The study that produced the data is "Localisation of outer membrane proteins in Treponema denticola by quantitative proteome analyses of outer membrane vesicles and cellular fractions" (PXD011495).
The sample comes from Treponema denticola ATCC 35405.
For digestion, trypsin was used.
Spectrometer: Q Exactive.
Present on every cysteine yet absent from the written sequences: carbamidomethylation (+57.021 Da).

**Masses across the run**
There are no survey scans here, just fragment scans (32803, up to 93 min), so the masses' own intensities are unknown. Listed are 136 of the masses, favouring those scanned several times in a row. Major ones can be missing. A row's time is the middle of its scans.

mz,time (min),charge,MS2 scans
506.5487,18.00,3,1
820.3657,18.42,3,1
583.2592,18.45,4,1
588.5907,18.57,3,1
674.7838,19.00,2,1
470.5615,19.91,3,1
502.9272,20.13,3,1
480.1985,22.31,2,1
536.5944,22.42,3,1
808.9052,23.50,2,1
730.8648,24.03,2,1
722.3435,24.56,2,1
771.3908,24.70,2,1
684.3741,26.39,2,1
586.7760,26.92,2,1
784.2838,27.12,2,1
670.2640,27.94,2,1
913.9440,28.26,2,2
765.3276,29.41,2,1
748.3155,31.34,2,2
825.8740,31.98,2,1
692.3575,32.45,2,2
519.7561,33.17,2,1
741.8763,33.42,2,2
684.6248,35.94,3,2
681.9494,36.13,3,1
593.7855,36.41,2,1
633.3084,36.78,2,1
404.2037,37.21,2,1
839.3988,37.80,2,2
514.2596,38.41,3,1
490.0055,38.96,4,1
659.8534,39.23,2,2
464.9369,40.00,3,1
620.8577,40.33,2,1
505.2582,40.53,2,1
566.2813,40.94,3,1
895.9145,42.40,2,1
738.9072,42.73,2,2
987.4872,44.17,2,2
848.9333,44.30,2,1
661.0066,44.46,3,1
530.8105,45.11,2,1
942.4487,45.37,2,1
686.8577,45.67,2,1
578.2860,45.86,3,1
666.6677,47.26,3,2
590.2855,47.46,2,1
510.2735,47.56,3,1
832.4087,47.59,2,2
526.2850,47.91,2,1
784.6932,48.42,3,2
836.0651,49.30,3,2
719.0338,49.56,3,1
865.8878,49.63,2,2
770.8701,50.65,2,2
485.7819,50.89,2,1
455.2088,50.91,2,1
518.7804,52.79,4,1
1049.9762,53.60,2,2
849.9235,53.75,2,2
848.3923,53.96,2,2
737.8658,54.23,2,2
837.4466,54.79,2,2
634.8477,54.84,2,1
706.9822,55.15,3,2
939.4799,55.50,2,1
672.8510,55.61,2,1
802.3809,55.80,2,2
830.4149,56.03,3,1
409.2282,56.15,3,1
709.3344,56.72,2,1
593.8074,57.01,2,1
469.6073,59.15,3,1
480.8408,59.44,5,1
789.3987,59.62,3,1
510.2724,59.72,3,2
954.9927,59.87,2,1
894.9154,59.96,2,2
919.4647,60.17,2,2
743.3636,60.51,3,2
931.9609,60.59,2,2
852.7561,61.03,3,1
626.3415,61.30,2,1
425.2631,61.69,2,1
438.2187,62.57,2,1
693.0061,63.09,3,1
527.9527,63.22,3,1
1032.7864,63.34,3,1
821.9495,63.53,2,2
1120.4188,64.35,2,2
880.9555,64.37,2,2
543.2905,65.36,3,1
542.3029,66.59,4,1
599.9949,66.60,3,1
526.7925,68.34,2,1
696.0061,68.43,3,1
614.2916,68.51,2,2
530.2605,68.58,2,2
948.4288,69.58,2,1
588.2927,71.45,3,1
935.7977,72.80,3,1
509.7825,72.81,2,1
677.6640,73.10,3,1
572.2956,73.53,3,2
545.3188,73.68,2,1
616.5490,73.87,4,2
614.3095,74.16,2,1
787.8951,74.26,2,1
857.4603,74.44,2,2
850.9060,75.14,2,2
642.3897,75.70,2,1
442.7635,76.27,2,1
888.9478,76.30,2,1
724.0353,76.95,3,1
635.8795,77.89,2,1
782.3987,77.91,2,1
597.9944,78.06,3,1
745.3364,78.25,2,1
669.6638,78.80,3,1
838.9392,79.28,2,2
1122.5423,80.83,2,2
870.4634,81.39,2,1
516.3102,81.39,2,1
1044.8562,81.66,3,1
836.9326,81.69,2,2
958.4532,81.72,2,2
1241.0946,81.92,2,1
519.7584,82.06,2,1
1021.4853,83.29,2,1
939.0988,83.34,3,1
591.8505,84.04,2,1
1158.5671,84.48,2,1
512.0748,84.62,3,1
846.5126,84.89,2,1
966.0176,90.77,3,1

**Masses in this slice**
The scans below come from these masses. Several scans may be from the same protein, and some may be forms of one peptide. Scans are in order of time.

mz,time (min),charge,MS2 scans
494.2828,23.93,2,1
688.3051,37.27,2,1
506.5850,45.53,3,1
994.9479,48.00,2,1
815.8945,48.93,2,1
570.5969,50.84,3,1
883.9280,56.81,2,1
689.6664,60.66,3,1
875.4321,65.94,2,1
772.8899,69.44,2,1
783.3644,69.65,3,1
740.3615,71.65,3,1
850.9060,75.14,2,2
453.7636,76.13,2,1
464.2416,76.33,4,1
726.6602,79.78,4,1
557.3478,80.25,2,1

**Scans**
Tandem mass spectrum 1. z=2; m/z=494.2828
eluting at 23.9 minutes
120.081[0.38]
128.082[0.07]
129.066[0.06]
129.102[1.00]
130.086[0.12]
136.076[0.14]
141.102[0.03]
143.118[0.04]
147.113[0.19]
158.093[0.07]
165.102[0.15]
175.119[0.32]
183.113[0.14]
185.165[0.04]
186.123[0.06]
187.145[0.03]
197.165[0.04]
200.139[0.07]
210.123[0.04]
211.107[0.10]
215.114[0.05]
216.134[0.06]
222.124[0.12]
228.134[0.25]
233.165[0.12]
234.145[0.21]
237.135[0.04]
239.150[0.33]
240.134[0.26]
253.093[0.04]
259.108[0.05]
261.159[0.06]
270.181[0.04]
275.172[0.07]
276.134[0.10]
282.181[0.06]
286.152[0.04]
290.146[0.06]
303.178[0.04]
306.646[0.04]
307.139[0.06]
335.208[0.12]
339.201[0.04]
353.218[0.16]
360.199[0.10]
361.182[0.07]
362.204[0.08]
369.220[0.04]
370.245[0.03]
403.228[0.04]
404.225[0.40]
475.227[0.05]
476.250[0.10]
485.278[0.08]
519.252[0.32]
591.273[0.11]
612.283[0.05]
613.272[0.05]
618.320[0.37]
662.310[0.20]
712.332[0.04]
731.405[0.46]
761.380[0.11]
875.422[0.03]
Peptide candidates:
* QKLVDTAGR, 99%
Source protein: Large ribosomal subunit protein bL31 (rpmE, Q73MK4)
Peak labels:
731.41 → y7+
404.23 → y4+
618.32 → y6+
239.15 → b2-H2O+
175.12 → y1+
519.25 → y5+
240.13 → b2-NH3+
353.22 → b3-NH3+
485.28 → parent-H2O++
158.09 → y1-NH3+
215.11 → y2-NH3+
303.18 → y3+
286.15 → y3-NH3+
370.25 → b3+

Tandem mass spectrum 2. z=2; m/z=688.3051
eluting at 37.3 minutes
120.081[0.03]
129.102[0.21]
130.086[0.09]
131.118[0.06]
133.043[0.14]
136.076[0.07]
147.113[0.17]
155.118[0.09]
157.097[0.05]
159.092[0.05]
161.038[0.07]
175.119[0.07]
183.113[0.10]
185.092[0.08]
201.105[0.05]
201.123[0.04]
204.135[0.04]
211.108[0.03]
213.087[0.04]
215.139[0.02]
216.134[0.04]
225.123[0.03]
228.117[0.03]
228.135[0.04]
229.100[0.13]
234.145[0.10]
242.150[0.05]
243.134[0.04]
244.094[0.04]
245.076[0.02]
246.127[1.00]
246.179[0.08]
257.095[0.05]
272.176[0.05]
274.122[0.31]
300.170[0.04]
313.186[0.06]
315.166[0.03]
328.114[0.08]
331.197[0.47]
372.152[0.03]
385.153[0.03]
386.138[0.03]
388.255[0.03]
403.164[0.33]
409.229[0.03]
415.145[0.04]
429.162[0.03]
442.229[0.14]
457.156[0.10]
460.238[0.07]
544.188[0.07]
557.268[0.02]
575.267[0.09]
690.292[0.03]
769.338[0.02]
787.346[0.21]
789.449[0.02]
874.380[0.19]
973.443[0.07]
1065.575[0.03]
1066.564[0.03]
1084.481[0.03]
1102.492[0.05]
Peptide candidates:
* CLEVSPDDEPSK, 99%
Source protein: Adenylate/guanylate cyclase catalytic domain protein (TDE_0932, Q73P67)
Peak labels:
246.13 → a2+
331.20 → y3+
403.16 → b3+
274.12 → b2+
787.35 → y7+
129.10 → y1-H2O+
874.38 → y8+
147.11 → y1+
133.04 → a1+
442.23 → y4-H2O+
457.16 → int(PDDE)
234.15 → y2+
130.09 → y1-NH3+
575.27 → y5+
328.11 → int(PDD)
185.09 → int(SP)
973.44 → y9+
460.24 → y4+
313.19 → y3-H2O+
1102.49 → y10+
157.10 → int(SP-CO)
415.15 → int(SPDD)
216.13 → y2-H2O+
243.13 → int(LE)
213.09 → int(PD)
385.15 → b3-H2O+
690.29 → y6+
225.12 → int(LE-H2O)
429.16 → int(DEPS)
1084.48 → y10-H2O+
215.14 → int(LE-CO)
769.34 → y7-H2O+
245.08 → int(DE)

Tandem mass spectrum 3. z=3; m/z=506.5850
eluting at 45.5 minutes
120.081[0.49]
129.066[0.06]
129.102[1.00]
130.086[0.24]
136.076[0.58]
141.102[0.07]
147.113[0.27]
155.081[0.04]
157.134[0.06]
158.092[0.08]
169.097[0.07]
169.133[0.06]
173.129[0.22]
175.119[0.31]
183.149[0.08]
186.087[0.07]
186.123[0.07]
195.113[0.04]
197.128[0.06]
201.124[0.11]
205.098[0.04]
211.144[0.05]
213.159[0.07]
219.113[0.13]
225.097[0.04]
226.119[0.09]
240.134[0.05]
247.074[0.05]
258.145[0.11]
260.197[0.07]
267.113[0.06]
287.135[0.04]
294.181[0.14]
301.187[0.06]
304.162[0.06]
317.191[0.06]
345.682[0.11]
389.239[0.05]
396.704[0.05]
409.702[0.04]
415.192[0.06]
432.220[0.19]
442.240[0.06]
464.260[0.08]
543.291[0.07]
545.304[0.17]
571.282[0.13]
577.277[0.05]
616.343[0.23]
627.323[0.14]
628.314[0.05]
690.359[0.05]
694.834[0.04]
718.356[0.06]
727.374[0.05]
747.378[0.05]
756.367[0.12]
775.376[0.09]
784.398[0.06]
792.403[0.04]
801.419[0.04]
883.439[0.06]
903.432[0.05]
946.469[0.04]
Peptide candidates:
* DKQDFKEYFAAR, 90%
Source protein: Adenylate/guanylate cyclase catalytic domain protein (TDE_0932, Q73P67)
Peak labels:
136.08 → imm Y
120.08 → imm F
175.12 → y1+
627.32 → y5+
756.37 → y6+
226.12 → b2-H2O+
464.26 → y4+
158.09 → y1-NH3+
317.19 → y3+
Probably co-isolated: IGRDEFGQALQER, 3+, precursor 506.93. Ions: y2+ 304.16, y3+ 432.22, b4+ 442.24, y4+ 545.30, b5+ 571.28, y5+ 616.34, b7+ 775.38, y7+ 801.42, b8+ 903.43

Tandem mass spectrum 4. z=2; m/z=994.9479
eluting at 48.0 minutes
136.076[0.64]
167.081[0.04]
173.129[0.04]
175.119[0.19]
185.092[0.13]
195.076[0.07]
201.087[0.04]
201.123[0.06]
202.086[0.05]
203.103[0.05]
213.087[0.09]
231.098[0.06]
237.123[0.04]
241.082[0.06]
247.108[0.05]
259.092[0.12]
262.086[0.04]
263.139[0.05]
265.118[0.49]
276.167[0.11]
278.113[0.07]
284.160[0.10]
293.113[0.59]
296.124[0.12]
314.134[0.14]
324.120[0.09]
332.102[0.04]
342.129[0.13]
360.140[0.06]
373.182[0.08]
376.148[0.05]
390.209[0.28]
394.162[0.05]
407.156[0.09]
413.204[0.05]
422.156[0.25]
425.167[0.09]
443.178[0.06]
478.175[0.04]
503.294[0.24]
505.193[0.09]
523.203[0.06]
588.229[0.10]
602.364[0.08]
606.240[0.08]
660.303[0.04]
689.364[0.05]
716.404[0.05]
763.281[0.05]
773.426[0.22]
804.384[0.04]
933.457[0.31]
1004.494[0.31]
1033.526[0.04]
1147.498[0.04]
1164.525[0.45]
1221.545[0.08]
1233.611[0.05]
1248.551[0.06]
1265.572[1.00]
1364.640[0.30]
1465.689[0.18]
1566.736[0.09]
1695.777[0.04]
Peptide candidates:
* YEETTVTCACGNVINTR as its M+1 isotope, 99%
Source protein: Large ribosomal subunit protein bL31 (rpmE, Q73MK4)
Peak labels:
1265.57 → y11+
136.08 → imm Y
293.11 → b2+
265.12 → a2+
1164.53 → y10+
1004.49 → y9+
933.46 → y8+
1364.64 → y12+
390.21 → y3+
422.16 → b3+
503.29 → y4+
773.43 → y7+
175.12 → y1+
1465.69 → y13+
342.13 → int(EET-H2O)
185.09 → int(TT-H2O)
259.09 → int(EE)
276.17 → y2+
213.09 → int(ET-H2O)
1566.74 → y14+
505.19 → b4-H2O+
606.24 → b5-H2O+
602.36 → y5+
373.18 → y3-NH3+
241.08 → int(EE-H2O)
201.12 → int(TV)
523.20 → b4+
1248.55 → y11-NH3+
360.14 → int(EET)
231.10 → int(ET)
203.10 → int(TT)
716.40 → y6+
394.16 → a3+
1695.78 → y15+
173.13 → int(TV-CO)
262.09 → int(TC)
1147.50 → y10-NH3+
332.10 → int(CGN)

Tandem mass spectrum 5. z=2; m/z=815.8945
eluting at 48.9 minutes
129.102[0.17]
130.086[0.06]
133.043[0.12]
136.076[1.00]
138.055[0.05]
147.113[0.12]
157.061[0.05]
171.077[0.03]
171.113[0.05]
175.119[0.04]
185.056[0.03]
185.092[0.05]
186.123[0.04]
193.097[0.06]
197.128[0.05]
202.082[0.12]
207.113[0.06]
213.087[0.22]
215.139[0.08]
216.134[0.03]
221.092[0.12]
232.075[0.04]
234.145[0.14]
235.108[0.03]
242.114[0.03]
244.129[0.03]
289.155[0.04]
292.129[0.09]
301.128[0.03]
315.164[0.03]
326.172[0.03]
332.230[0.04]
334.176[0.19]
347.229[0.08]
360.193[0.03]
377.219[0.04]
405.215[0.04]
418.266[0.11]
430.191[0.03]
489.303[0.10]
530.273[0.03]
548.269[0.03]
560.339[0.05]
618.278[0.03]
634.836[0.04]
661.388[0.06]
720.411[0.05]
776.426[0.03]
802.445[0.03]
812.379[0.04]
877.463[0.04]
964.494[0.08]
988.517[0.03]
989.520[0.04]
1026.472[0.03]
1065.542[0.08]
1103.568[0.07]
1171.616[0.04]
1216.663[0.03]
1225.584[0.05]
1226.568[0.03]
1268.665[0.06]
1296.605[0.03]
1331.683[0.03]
Peptide candidates:
* LGYACTSTDTAAALSK as its M+1 isotope, 99%
Source protein: L-threonine-O-3-phosphate decarboxylase, putative (TDE_2687, Q73J89)
Peak labels:
136.08 → imm Y
334.18 → b3+
129.10 → y1-H2O+
234.15 → y2+
133.04 → imm C(cam)
221.09 → int(GY)
147.11 → y1+
418.27 → y4+
489.30 → y5+
292.13 → int(GYA)
964.49 → y10+
347.23 → y3+
1065.54 → y11+
661.39 → y7+
207.11 → int(YA-CO)
130.09 → y1-NH3+
193.10 → int(GY-CO)
560.34 → y6+
171.11 → b2+
405.22 → b4+
877.46 → y9+
232.08 → int(AC)
377.22 → a4+
235.11 → int(YA)
315.16 → int(TAAA)
216.13 → y2-H2O+
244.13 → int(TAA)
1296.61 → y13+

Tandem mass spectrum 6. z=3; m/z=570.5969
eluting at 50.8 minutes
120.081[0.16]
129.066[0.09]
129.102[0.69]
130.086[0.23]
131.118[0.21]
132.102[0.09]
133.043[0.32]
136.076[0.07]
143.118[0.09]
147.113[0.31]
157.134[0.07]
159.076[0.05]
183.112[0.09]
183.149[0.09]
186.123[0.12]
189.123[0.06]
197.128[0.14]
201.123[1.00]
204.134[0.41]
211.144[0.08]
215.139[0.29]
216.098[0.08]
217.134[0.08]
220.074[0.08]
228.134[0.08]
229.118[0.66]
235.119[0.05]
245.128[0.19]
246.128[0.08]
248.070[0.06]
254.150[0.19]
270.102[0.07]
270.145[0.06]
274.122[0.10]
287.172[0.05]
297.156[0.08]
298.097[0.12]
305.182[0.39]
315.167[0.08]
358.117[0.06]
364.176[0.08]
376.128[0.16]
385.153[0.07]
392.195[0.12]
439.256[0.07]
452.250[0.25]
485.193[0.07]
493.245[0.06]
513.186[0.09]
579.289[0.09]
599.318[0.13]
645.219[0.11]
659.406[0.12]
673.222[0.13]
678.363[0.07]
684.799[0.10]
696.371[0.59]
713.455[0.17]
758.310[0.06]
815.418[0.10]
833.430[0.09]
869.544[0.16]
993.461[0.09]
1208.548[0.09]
Peptide candidates:
* VEICSQCHPFFTGK, 99%
Source protein: Large ribosomal subunit protein bL31 (rpmE, Q73MK4)
Peak labels:
201.12 → a2+
129.10 → y1-H2O+
229.12 → b2+
696.37 → y6+
204.13 → y2+
305.18 → y3+
133.04 → imm C(cam)
147.11 → y1+
452.25 → y4+
130.09 → y1-NH3+
245.13 → int(PF)
376.13 → int(CSQ)
120.08 → imm F
599.32 → y5+
392.20 → int(PFF)
298.10 → int(CH)
186.12 → y2-H2O+
274.12 → int(IC)
684.80 → y11++
815.42 → y7-H2O+
993.46 → y8+
1208.55 → y10+
833.43 → y7+
513.19 → int(SQCH)
216.10 → int(SQ)
220.07 → int(CS-CO)
217.13 → int(PF-CO)
246.13 → int(IC-CO)
270.10 → int(CH-CO)
678.36 → y6-H2O+
493.25 → int(PFFT)
358.12 → int(CSQ-H2O)
248.07 → int(CS)
287.17 → y3-H2O+
235.12 → int(HP)
159.08 → int(TG)

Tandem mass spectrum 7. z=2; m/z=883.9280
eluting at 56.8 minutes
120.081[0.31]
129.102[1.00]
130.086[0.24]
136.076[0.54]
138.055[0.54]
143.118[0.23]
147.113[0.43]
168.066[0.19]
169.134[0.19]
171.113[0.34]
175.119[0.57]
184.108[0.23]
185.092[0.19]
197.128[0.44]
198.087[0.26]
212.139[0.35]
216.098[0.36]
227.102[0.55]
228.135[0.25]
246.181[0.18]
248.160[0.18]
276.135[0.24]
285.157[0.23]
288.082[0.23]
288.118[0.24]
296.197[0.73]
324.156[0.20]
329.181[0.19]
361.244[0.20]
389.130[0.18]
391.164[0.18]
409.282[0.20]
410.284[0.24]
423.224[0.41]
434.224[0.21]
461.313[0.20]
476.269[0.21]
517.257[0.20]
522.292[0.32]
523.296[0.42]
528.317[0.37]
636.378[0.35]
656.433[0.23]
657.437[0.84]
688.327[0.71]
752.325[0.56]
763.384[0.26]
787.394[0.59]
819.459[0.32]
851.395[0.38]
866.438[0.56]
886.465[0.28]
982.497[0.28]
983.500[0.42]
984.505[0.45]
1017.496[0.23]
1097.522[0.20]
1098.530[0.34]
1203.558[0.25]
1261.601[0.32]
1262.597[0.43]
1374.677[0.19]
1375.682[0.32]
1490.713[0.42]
Peptide candidates:
* IGINTGEMVVGNM[Oxidation]GTEK as its M+1 isotope, 85%
* something unlisted, 15%
Source protein: Adenylate/guanylate cyclase catalytic domain protein (TDE_0932, Q73P67)
Peak labels:
129.10 → y1-H2O+
688.33 → y7-CH4SO+
787.39 → y8-CH4SO+
752.33 → y7+
147.11 → y1+
1490.71 → b15+
851.40 → y8+
171.11 → b2+
886.47 → y9-CH4SO+
130.09 → y1-NH3+
143.12 → a2+
434.22 → y4+

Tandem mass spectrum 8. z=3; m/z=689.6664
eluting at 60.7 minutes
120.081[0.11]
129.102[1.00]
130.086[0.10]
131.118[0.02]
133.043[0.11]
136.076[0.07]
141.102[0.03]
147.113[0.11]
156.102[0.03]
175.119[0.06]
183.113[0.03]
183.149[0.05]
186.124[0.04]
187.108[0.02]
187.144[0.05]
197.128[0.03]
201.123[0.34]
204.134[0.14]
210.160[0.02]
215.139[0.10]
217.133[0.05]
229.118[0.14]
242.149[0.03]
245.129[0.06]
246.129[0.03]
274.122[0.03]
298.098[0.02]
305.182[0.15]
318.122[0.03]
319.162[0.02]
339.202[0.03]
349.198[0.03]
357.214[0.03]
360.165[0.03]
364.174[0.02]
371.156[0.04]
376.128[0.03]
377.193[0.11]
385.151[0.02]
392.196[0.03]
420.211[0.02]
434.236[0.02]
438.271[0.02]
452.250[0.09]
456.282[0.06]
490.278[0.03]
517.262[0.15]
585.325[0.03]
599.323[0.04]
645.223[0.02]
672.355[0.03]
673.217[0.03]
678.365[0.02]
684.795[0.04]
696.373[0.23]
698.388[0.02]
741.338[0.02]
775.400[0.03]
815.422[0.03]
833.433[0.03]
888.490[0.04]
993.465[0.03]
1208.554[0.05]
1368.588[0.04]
Peptide candidates:
* DIKVEICSQCHPFFTGK as its M+1 isotope, 99%
Source protein: Large ribosomal subunit protein bL31 (rpmE, Q73MK4)
Peak labels:
129.10 → y1-H2O+
201.12 → a2+
696.37 → y6+
305.18 → y3+
229.12 → b2+
204.13 → y2+
133.04 → imm C(cam)
120.08 → imm F
147.11 → y1+
130.09 → y1-NH3+
452.25 → y4+
245.13 → int(PF)
456.28 → b4+
1208.55 → y10+
217.13 → int(PF-CO)
186.12 → y2-H2O+
1368.59 → y11+
684.80 → y11++
599.32 → y5+
274.12 → int(IC)
376.13 → int(CSQ)
392.20 → int(PFF)
815.42 → y7-H2O+
585.33 → b5+
357.21 → b3+
339.20 → b3-H2O+
246.13 → int(IC-CO)
993.47 → y8+
833.43 → y7+
438.27 → b4-H2O+
678.37 → y6-H2O+
187.11 → y2-NH3+
741.34 → y12++
298.10 → int(CH)
434.24 → y4-H2O+

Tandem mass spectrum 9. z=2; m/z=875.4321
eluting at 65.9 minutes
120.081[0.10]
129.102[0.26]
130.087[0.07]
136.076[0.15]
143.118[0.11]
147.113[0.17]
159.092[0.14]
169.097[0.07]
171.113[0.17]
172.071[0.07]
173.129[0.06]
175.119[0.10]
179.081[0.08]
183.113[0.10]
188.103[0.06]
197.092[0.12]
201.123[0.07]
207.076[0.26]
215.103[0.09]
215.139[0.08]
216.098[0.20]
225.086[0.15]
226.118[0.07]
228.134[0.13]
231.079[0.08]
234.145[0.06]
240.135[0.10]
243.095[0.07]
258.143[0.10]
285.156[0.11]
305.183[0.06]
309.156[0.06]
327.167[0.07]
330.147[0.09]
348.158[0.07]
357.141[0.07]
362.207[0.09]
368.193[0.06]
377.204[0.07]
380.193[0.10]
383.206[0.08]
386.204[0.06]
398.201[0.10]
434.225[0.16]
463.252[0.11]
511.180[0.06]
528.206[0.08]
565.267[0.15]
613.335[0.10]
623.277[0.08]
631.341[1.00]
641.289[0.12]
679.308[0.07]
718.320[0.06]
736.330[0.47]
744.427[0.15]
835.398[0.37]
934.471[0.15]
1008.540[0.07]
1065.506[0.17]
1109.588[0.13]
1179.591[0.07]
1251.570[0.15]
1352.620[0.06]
Peptide candidates:
* IGINTGEMVVGNMGTEK, 99%
Source protein: Adenylate/guanylate cyclase catalytic domain protein (TDE_0932, Q73P67)
Peak labels:
736.33 → y7+
835.40 → y8+
129.10 → y1-H2O+
1065.51 → y10+
171.11 → b2+
147.11 → y1+
434.23 → y4+
934.47 → y9+
1251.57 → y12+
565.27 → y5+
143.12 → a2+
285.16 → int(GIN)
258.14 → y2-H2O+
679.31 → y6+
130.09 → y1-NH3+
377.20 → y3+
1352.62 → y13+
718.32 → y7-H2O+
386.20 → int(GINT)

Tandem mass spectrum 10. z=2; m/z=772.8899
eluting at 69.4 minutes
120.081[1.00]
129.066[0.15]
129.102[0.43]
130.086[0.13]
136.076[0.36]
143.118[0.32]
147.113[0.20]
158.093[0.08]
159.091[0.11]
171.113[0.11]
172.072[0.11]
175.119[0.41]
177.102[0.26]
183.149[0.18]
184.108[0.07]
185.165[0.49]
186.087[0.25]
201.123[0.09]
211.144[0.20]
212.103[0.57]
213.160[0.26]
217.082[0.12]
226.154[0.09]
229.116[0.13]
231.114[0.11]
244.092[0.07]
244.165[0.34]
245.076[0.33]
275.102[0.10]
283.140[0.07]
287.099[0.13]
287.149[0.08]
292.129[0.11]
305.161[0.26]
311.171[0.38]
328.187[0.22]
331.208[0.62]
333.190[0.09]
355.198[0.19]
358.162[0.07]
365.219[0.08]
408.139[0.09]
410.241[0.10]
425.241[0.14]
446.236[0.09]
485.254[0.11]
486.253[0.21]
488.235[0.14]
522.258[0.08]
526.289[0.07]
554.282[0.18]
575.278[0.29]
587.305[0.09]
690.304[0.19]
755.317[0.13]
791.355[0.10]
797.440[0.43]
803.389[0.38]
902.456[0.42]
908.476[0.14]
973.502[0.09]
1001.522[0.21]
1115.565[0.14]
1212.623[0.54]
Peptide candidates:
* GAGFPNVVIDEDGVR, 99%
Source protein: Adenylate/guanylate cyclase catalytic domain protein (TDE_0932, Q73P67)
Peak labels:
120.08 → imm F
331.21 → y3+
1212.62 → y11+
902.46 → y8+
175.12 → y1+
803.39 → y7+
311.17 → int(PNV)
575.28 → y5+
186.09 → b3+
328.19 → int(VID)
1001.52 → y9+
690.30 → y6+
129.07 → b2+
1115.57 → y10+
410.24 → int(PNVV)
446.24 → y4+
158.09 → a3+
358.16 → int(IDE)

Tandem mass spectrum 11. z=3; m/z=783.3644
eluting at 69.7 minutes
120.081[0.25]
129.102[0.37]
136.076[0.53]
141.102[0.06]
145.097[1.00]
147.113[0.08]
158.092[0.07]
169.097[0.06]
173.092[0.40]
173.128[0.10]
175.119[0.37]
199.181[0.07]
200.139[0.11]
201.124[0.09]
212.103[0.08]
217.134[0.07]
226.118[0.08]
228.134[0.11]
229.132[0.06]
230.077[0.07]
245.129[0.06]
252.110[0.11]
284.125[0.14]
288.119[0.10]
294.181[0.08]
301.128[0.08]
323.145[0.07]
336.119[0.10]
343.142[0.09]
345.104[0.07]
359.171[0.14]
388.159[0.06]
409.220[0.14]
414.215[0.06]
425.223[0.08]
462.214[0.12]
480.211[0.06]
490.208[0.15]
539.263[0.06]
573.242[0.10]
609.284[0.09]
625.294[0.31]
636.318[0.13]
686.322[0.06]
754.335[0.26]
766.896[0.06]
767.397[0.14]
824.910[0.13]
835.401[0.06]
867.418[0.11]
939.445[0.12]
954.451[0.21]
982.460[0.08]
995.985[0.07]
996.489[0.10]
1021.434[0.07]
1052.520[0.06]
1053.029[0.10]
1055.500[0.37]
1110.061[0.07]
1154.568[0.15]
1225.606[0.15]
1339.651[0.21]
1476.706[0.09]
Peptide candidates:
* TADGYLSYHNAVTSLESEYAR as its M+1 isotope, 99%
Source protein: Adenylate/guanylate cyclase catalytic domain protein (TDE_0932, Q73P67)
Peak labels:
145.10 → a2+
136.08 → imm Y
173.09 → b2+
175.12 → y1+
1055.50 → y9+
625.29 → y5+
754.34 → y6+
1339.65 → y12+
954.45 → y8+
1225.61 → y11+
1154.57 → y10+
409.22 → y3+
867.42 → y7+
252.11 → int(HN)
336.12 → int(DGY)
288.12 → b3+
173.13 → int(LS-CO)
201.12 → int(LS)
1476.71 → y13+
301.13 → int(YH)
323.15 → int(HNA)
158.09 → y1-NH3+
388.16 → int(SYH)
229.13 → y2-NH3+

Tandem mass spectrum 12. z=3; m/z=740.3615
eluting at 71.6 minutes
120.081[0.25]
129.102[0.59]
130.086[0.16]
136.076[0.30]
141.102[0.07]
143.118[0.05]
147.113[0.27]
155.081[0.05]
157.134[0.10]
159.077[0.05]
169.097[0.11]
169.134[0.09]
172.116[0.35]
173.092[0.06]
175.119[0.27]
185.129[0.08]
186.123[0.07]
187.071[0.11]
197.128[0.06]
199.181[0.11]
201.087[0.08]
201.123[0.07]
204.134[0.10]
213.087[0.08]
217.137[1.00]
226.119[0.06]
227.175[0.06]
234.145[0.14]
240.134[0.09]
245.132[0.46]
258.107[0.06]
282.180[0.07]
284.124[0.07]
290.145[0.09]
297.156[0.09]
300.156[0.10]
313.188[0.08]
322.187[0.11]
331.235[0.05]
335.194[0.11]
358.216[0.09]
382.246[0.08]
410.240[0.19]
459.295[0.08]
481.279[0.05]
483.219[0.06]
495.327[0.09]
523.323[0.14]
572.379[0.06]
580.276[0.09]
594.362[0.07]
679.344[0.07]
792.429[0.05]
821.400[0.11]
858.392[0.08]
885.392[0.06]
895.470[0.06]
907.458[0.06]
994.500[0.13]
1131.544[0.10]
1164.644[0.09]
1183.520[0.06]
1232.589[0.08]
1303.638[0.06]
Peptide candidates:
* MLLADAETAATHSDIVNMTSK, 99%
Source protein: Adenylate/guanylate cyclase catalytic domain protein (TDE_0932, Q73P67)
Peak labels:
217.14 → a2+
129.10 → y1-H2O+
245.13 → b2+
147.11 → y1+
130.09 → y1-NH3+
234.15 → y2+
335.19 → y3+
300.16 → int(LAD)
1131.54 → y10+
358.22 → b3+
580.28 → y5+
1232.59 → y11+
679.34 → y6+
1303.64 → y12+
258.11 → int(ADA)
907.46 → y8+
792.43 → y7+

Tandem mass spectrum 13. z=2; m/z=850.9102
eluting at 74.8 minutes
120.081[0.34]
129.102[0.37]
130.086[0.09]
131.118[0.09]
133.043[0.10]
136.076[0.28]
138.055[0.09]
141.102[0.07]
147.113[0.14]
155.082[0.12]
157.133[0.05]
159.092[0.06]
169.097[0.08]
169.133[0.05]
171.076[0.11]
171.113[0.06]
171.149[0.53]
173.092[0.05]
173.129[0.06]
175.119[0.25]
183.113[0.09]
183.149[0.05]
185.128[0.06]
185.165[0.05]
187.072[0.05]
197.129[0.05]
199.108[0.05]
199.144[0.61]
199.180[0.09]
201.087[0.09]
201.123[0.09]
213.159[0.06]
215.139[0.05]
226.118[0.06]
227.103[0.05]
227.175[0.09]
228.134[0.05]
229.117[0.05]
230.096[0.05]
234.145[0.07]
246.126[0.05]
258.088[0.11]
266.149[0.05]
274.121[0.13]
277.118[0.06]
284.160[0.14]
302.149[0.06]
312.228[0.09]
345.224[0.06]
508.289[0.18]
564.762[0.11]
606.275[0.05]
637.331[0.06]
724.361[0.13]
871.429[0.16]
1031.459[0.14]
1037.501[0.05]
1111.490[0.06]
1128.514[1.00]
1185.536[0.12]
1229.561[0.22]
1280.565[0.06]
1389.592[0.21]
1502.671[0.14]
Peptide candidates:
* VVLCTPCFSEYGLR, 99%
Source protein: L-threonine-O-3-phosphate decarboxylase, putative (TDE_2687, Q73J89)
Peak labels:
1128.51 → y9+
199.14 → b2+
171.15 → a2+
120.08 → imm F
136.08 → imm Y
175.12 → y1+
1229.56 → y10+
1389.59 → y11+
508.29 → y4+
871.43 → y7+
1031.46 → y8+
1502.67 → y12+
724.36 → y6+
274.12 → int(LC)
258.09 → int(PC)
564.76 → y9++
133.04 → imm C(cam)
312.23 → b3+
171.11 → int(GL)
213.16 → int(VL)
345.22 → y3+
637.33 → y5+
1111.49 → y9-NH3+
199.11 → int(TP)
246.13 → int(LC-CO)
185.17 → int(VL-CO)
606.28 → y10-H2O++
230.10 → int(PC-CO)

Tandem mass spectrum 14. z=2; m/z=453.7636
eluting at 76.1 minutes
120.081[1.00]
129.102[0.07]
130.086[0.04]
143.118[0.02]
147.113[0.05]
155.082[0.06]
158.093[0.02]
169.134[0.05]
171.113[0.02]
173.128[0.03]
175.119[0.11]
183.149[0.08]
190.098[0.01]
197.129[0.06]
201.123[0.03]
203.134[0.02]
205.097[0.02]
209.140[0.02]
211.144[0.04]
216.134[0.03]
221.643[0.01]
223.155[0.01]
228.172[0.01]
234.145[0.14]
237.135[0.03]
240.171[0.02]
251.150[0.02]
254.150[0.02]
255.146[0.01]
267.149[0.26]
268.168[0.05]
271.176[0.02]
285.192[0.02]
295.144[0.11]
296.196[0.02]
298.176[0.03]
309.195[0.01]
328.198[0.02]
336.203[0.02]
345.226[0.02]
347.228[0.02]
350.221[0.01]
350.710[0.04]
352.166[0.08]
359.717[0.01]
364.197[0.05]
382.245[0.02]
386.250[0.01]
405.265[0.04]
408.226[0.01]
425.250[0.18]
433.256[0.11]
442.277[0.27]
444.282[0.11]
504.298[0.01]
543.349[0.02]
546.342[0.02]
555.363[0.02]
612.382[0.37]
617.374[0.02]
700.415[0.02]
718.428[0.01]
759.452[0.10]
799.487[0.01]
Peptide candidates:
* FFGLPGIR, 99%
Source protein: L-threonine-O-3-phosphate decarboxylase, putative (TDE_2687, Q73J89)
Peak labels:
120.08 → imm F
612.38 → y6+
442.28 → y4+
267.15 → a2+
425.25 → y4-NH3+
175.12 → y1+
295.14 → b2+
759.45 → y7+
352.17 → b3+
183.15 → int(LP-CO)
155.08 → int(PG)
268.17 → int(GLP)
211.14 → int(LP)
158.09 → y1-NH3+
143.12 → int(GL-CO)
328.20 → y3-NH3+
555.36 → y5+
171.11 → int(GL)
271.18 → y2-NH3+
205.10 → int(FG)
345.23 → y3+
221.64 → y4++

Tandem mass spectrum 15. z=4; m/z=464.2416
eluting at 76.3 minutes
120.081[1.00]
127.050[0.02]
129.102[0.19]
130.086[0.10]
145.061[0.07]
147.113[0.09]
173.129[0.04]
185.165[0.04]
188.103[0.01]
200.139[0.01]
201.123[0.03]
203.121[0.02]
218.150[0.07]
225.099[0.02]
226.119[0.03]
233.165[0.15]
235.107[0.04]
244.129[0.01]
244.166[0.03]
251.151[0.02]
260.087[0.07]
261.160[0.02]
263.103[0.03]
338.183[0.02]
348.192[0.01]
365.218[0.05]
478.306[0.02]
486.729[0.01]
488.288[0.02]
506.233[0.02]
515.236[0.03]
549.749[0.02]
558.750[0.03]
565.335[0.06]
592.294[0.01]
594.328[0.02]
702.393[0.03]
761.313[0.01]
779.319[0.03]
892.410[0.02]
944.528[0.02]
Peptide candidates:
* FLSGDFDKEIHSLFAK, 99%
Source protein: Adenylate/guanylate cyclase catalytic domain protein (TDE_0932, Q73P67)
Peak labels:
120.08 → imm F
129.10 → y1-H2O+
233.17 → a2+
130.09 → y1-NH3+
147.11 → y1+
260.09 → int(SGD)
145.06 → int(SG)
218.15 → y2+
565.34 → y5+
365.22 → y3+
235.11 → int(DF-CO)
702.39 → y6+
263.10 → int(DF)
201.12 → y2-NH3+
338.18 → int(IHS)
261.16 → b2+
478.31 → y4+
892.41 → b8-H2O+
225.10 → int(HS)
944.53 → y8+
127.05 → int(SG-H2O)
594.33 → y10++
251.15 → int(IH)
244.13 → int(DK)
348.19 → b3+
200.14 → y2-H2O+

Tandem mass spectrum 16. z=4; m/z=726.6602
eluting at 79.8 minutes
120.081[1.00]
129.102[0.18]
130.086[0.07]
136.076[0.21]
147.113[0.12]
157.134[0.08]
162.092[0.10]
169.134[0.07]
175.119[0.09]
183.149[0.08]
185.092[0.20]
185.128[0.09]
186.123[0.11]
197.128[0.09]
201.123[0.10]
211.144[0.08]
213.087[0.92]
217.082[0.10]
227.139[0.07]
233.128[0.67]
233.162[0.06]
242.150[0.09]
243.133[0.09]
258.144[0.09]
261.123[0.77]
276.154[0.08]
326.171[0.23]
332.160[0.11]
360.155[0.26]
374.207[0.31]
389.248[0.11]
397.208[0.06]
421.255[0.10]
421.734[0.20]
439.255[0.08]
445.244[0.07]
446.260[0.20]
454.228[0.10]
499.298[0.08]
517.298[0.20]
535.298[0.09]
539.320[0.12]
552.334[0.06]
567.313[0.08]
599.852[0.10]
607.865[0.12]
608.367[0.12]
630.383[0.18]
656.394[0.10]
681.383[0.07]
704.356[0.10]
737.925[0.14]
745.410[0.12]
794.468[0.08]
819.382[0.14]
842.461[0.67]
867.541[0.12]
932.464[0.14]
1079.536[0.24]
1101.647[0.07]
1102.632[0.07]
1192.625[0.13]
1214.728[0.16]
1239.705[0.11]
Peptide candidates:
* ALVHNKPVLELPYLPDFLPDIAGLEK as its M+2 isotope, 99%
Source protein: L-threonine-O-3-phosphate decarboxylase, putative (TDE_2687, Q73J89)
Peak labels:
120.08 → imm F
842.46 → y8+
374.21 → int(LPY)
360.16 → int(PDF)
326.17 → int(LPD)
136.08 → imm Y
446.26 → y4+
517.30 → y5+
421.73 → y8++
129.10 → y1-H2O+
630.38 → y6+
1214.73 → b11+
737.93 → b13++
745.41 → y7+
608.37 → b11++ iso1
147.11 → y1+
607.87 → b11++
454.23 → int(PDIAG)
421.26 → b4+
656.39 → b12++
258.14 → y2-H2O+
185.13 → b2+
242.15 → int(IAG)
535.30 → b5+
794.47 → b14++
567.31 → int(PDIAGL)
157.13 → a2+
439.26 → int(PVLE)
276.15 → y2+
1101.65 → b10+
130.09 → y1-NH3+
397.21 → int(PDIA)

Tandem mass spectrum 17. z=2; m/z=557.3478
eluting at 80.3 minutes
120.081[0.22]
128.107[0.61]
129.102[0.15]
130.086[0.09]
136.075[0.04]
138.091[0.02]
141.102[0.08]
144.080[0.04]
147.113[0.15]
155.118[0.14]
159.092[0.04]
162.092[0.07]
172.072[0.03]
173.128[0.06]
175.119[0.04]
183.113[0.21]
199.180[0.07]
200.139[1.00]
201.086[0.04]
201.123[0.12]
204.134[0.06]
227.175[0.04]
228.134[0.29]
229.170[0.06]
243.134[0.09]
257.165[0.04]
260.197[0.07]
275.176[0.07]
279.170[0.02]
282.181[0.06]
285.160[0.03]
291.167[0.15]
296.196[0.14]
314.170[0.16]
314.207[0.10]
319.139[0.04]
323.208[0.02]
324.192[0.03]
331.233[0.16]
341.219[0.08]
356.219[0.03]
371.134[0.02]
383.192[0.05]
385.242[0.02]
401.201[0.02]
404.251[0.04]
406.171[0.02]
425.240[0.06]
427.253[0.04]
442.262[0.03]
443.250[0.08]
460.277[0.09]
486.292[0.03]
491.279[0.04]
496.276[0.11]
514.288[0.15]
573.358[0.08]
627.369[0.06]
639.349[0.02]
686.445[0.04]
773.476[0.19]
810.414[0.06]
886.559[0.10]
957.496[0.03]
Peptide candidates:
* NLISLLEAIK, 99%
Source protein: Adenylate/guanylate cyclase catalytic domain protein (TDE_0932, Q73P67)
Peak labels:
200.14 → a2+
228.13 → b2+
183.11 → int(IS-H2O)
773.48 → y7+
314.17 → int(LEA)
331.23 → y3+
129.10 → y1-H2O+
147.11 → y1+
201.12 → int(IS)
886.56 → y8+
314.21 → y3-NH3+
460.28 → y4+
243.13 → int(LE)
130.09 → y1-NH3+
573.36 → y5+
341.22 → b3+
443.25 → y4-NH3+
260.20 → y2+
199.18 → int(LI-CO)
173.13 → int(IS-CO)
427.25 → int(LLEA)
686.45 → y6+
227.18 → int(LI)
201.09 → int(EA)
442.26 → y4-H2O+
356.22 → int(LLE)
324.19 → b3-NH3+
323.21 → b3-H2O+

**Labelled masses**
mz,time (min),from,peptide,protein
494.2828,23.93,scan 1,QKLVDTAGR,rpmE
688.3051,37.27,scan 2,CLEVSPDDEPSK,Adenylate/guanylate cyclase catalytic domain protein (Q73P67)
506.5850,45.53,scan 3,DKQDFKEYFAAR,Adenylate/guanylate cyclase catalytic domain protein (Q73P67)
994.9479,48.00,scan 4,YEETTVTCACGNVINTR as its M+1 isotope,rpmE
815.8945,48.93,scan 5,LGYACTSTDTAAALSK as its M+1 isotope,"L-threonine-O-3-phosphate decarboxylase, putative (Q73J89)"
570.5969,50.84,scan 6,VEICSQCHPFFTGK,rpmE
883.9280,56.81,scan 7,IGINTGEMVVGNM[Oxidation]GTEK as its M+1 isotope,Adenylate/guanylate cyclase catalytic domain protein (Q73P67)
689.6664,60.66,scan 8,DIKVEICSQCHPFFTGK as its M+1 isotope,rpmE
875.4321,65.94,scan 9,IGINTGEMVVGNMGTEK,Adenylate/guanylate cyclase catalytic domain protein (Q73P67)
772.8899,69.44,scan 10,GAGFPNVVIDEDGVR,Adenylate/guanylate cyclase catalytic domain protein (Q73P67)
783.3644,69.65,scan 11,TADGYLSYHNAVTSLESEYAR as its M+1 isotope,Adenylate/guanylate cyclase catalytic domain protein (Q73P67)
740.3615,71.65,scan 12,MLLADAETAATHSDIVNMTSK,Adenylate/guanylate cyclase catalytic domain protein (Q73P67)
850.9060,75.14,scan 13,VVLCTPCFSEYGLR,"L-threonine-O-3-phosphate decarboxylase, putative (Q73J89)"
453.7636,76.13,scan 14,FFGLPGIR,"L-threonine-O-3-phosphate decarboxylase, putative (Q73J89)"
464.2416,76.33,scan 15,FLSGDFDKEIHSLFAK,Adenylate/guanylate cyclase catalytic domain protein (Q73P67)
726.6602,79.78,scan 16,ALVHNKPVLELPYLPDFLPDIAGLEK as its M+2 isotope,"L-threonine-O-3-phosphate decarboxylase, putative (Q73J89)"
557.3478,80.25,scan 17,NLISLLEAIK,Adenylate/guanylate cyclase catalytic domain protein (Q73P67)

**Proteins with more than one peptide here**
- Scans 1, 4, 6 and 8: 4 peptides of Large ribosomal subunit protein bL31 (rpmE, Q73MK4). These scans cover residues 9-25 and 30-55 of its 67 residues.
- Scans 2, 3, 7, 9, 10, 11, 12, 15 and 17: 8 peptides of Adenylate/guanylate cyclase catalytic domain protein (TDE_0932, Q73P67). These scans cover residues 269-283, 385-394, 400-420, 432-443, 453-468, 777-793, 897-908 and 916-936 of its 936 residues.
- Scans 5, 13, 14 and 16: 4 peptides of L-threonine-O-3-phosphate decarboxylase, putative (TDE_2687, Q73J89). These scans cover residues 89-128 and 205-228 of its 352 residues.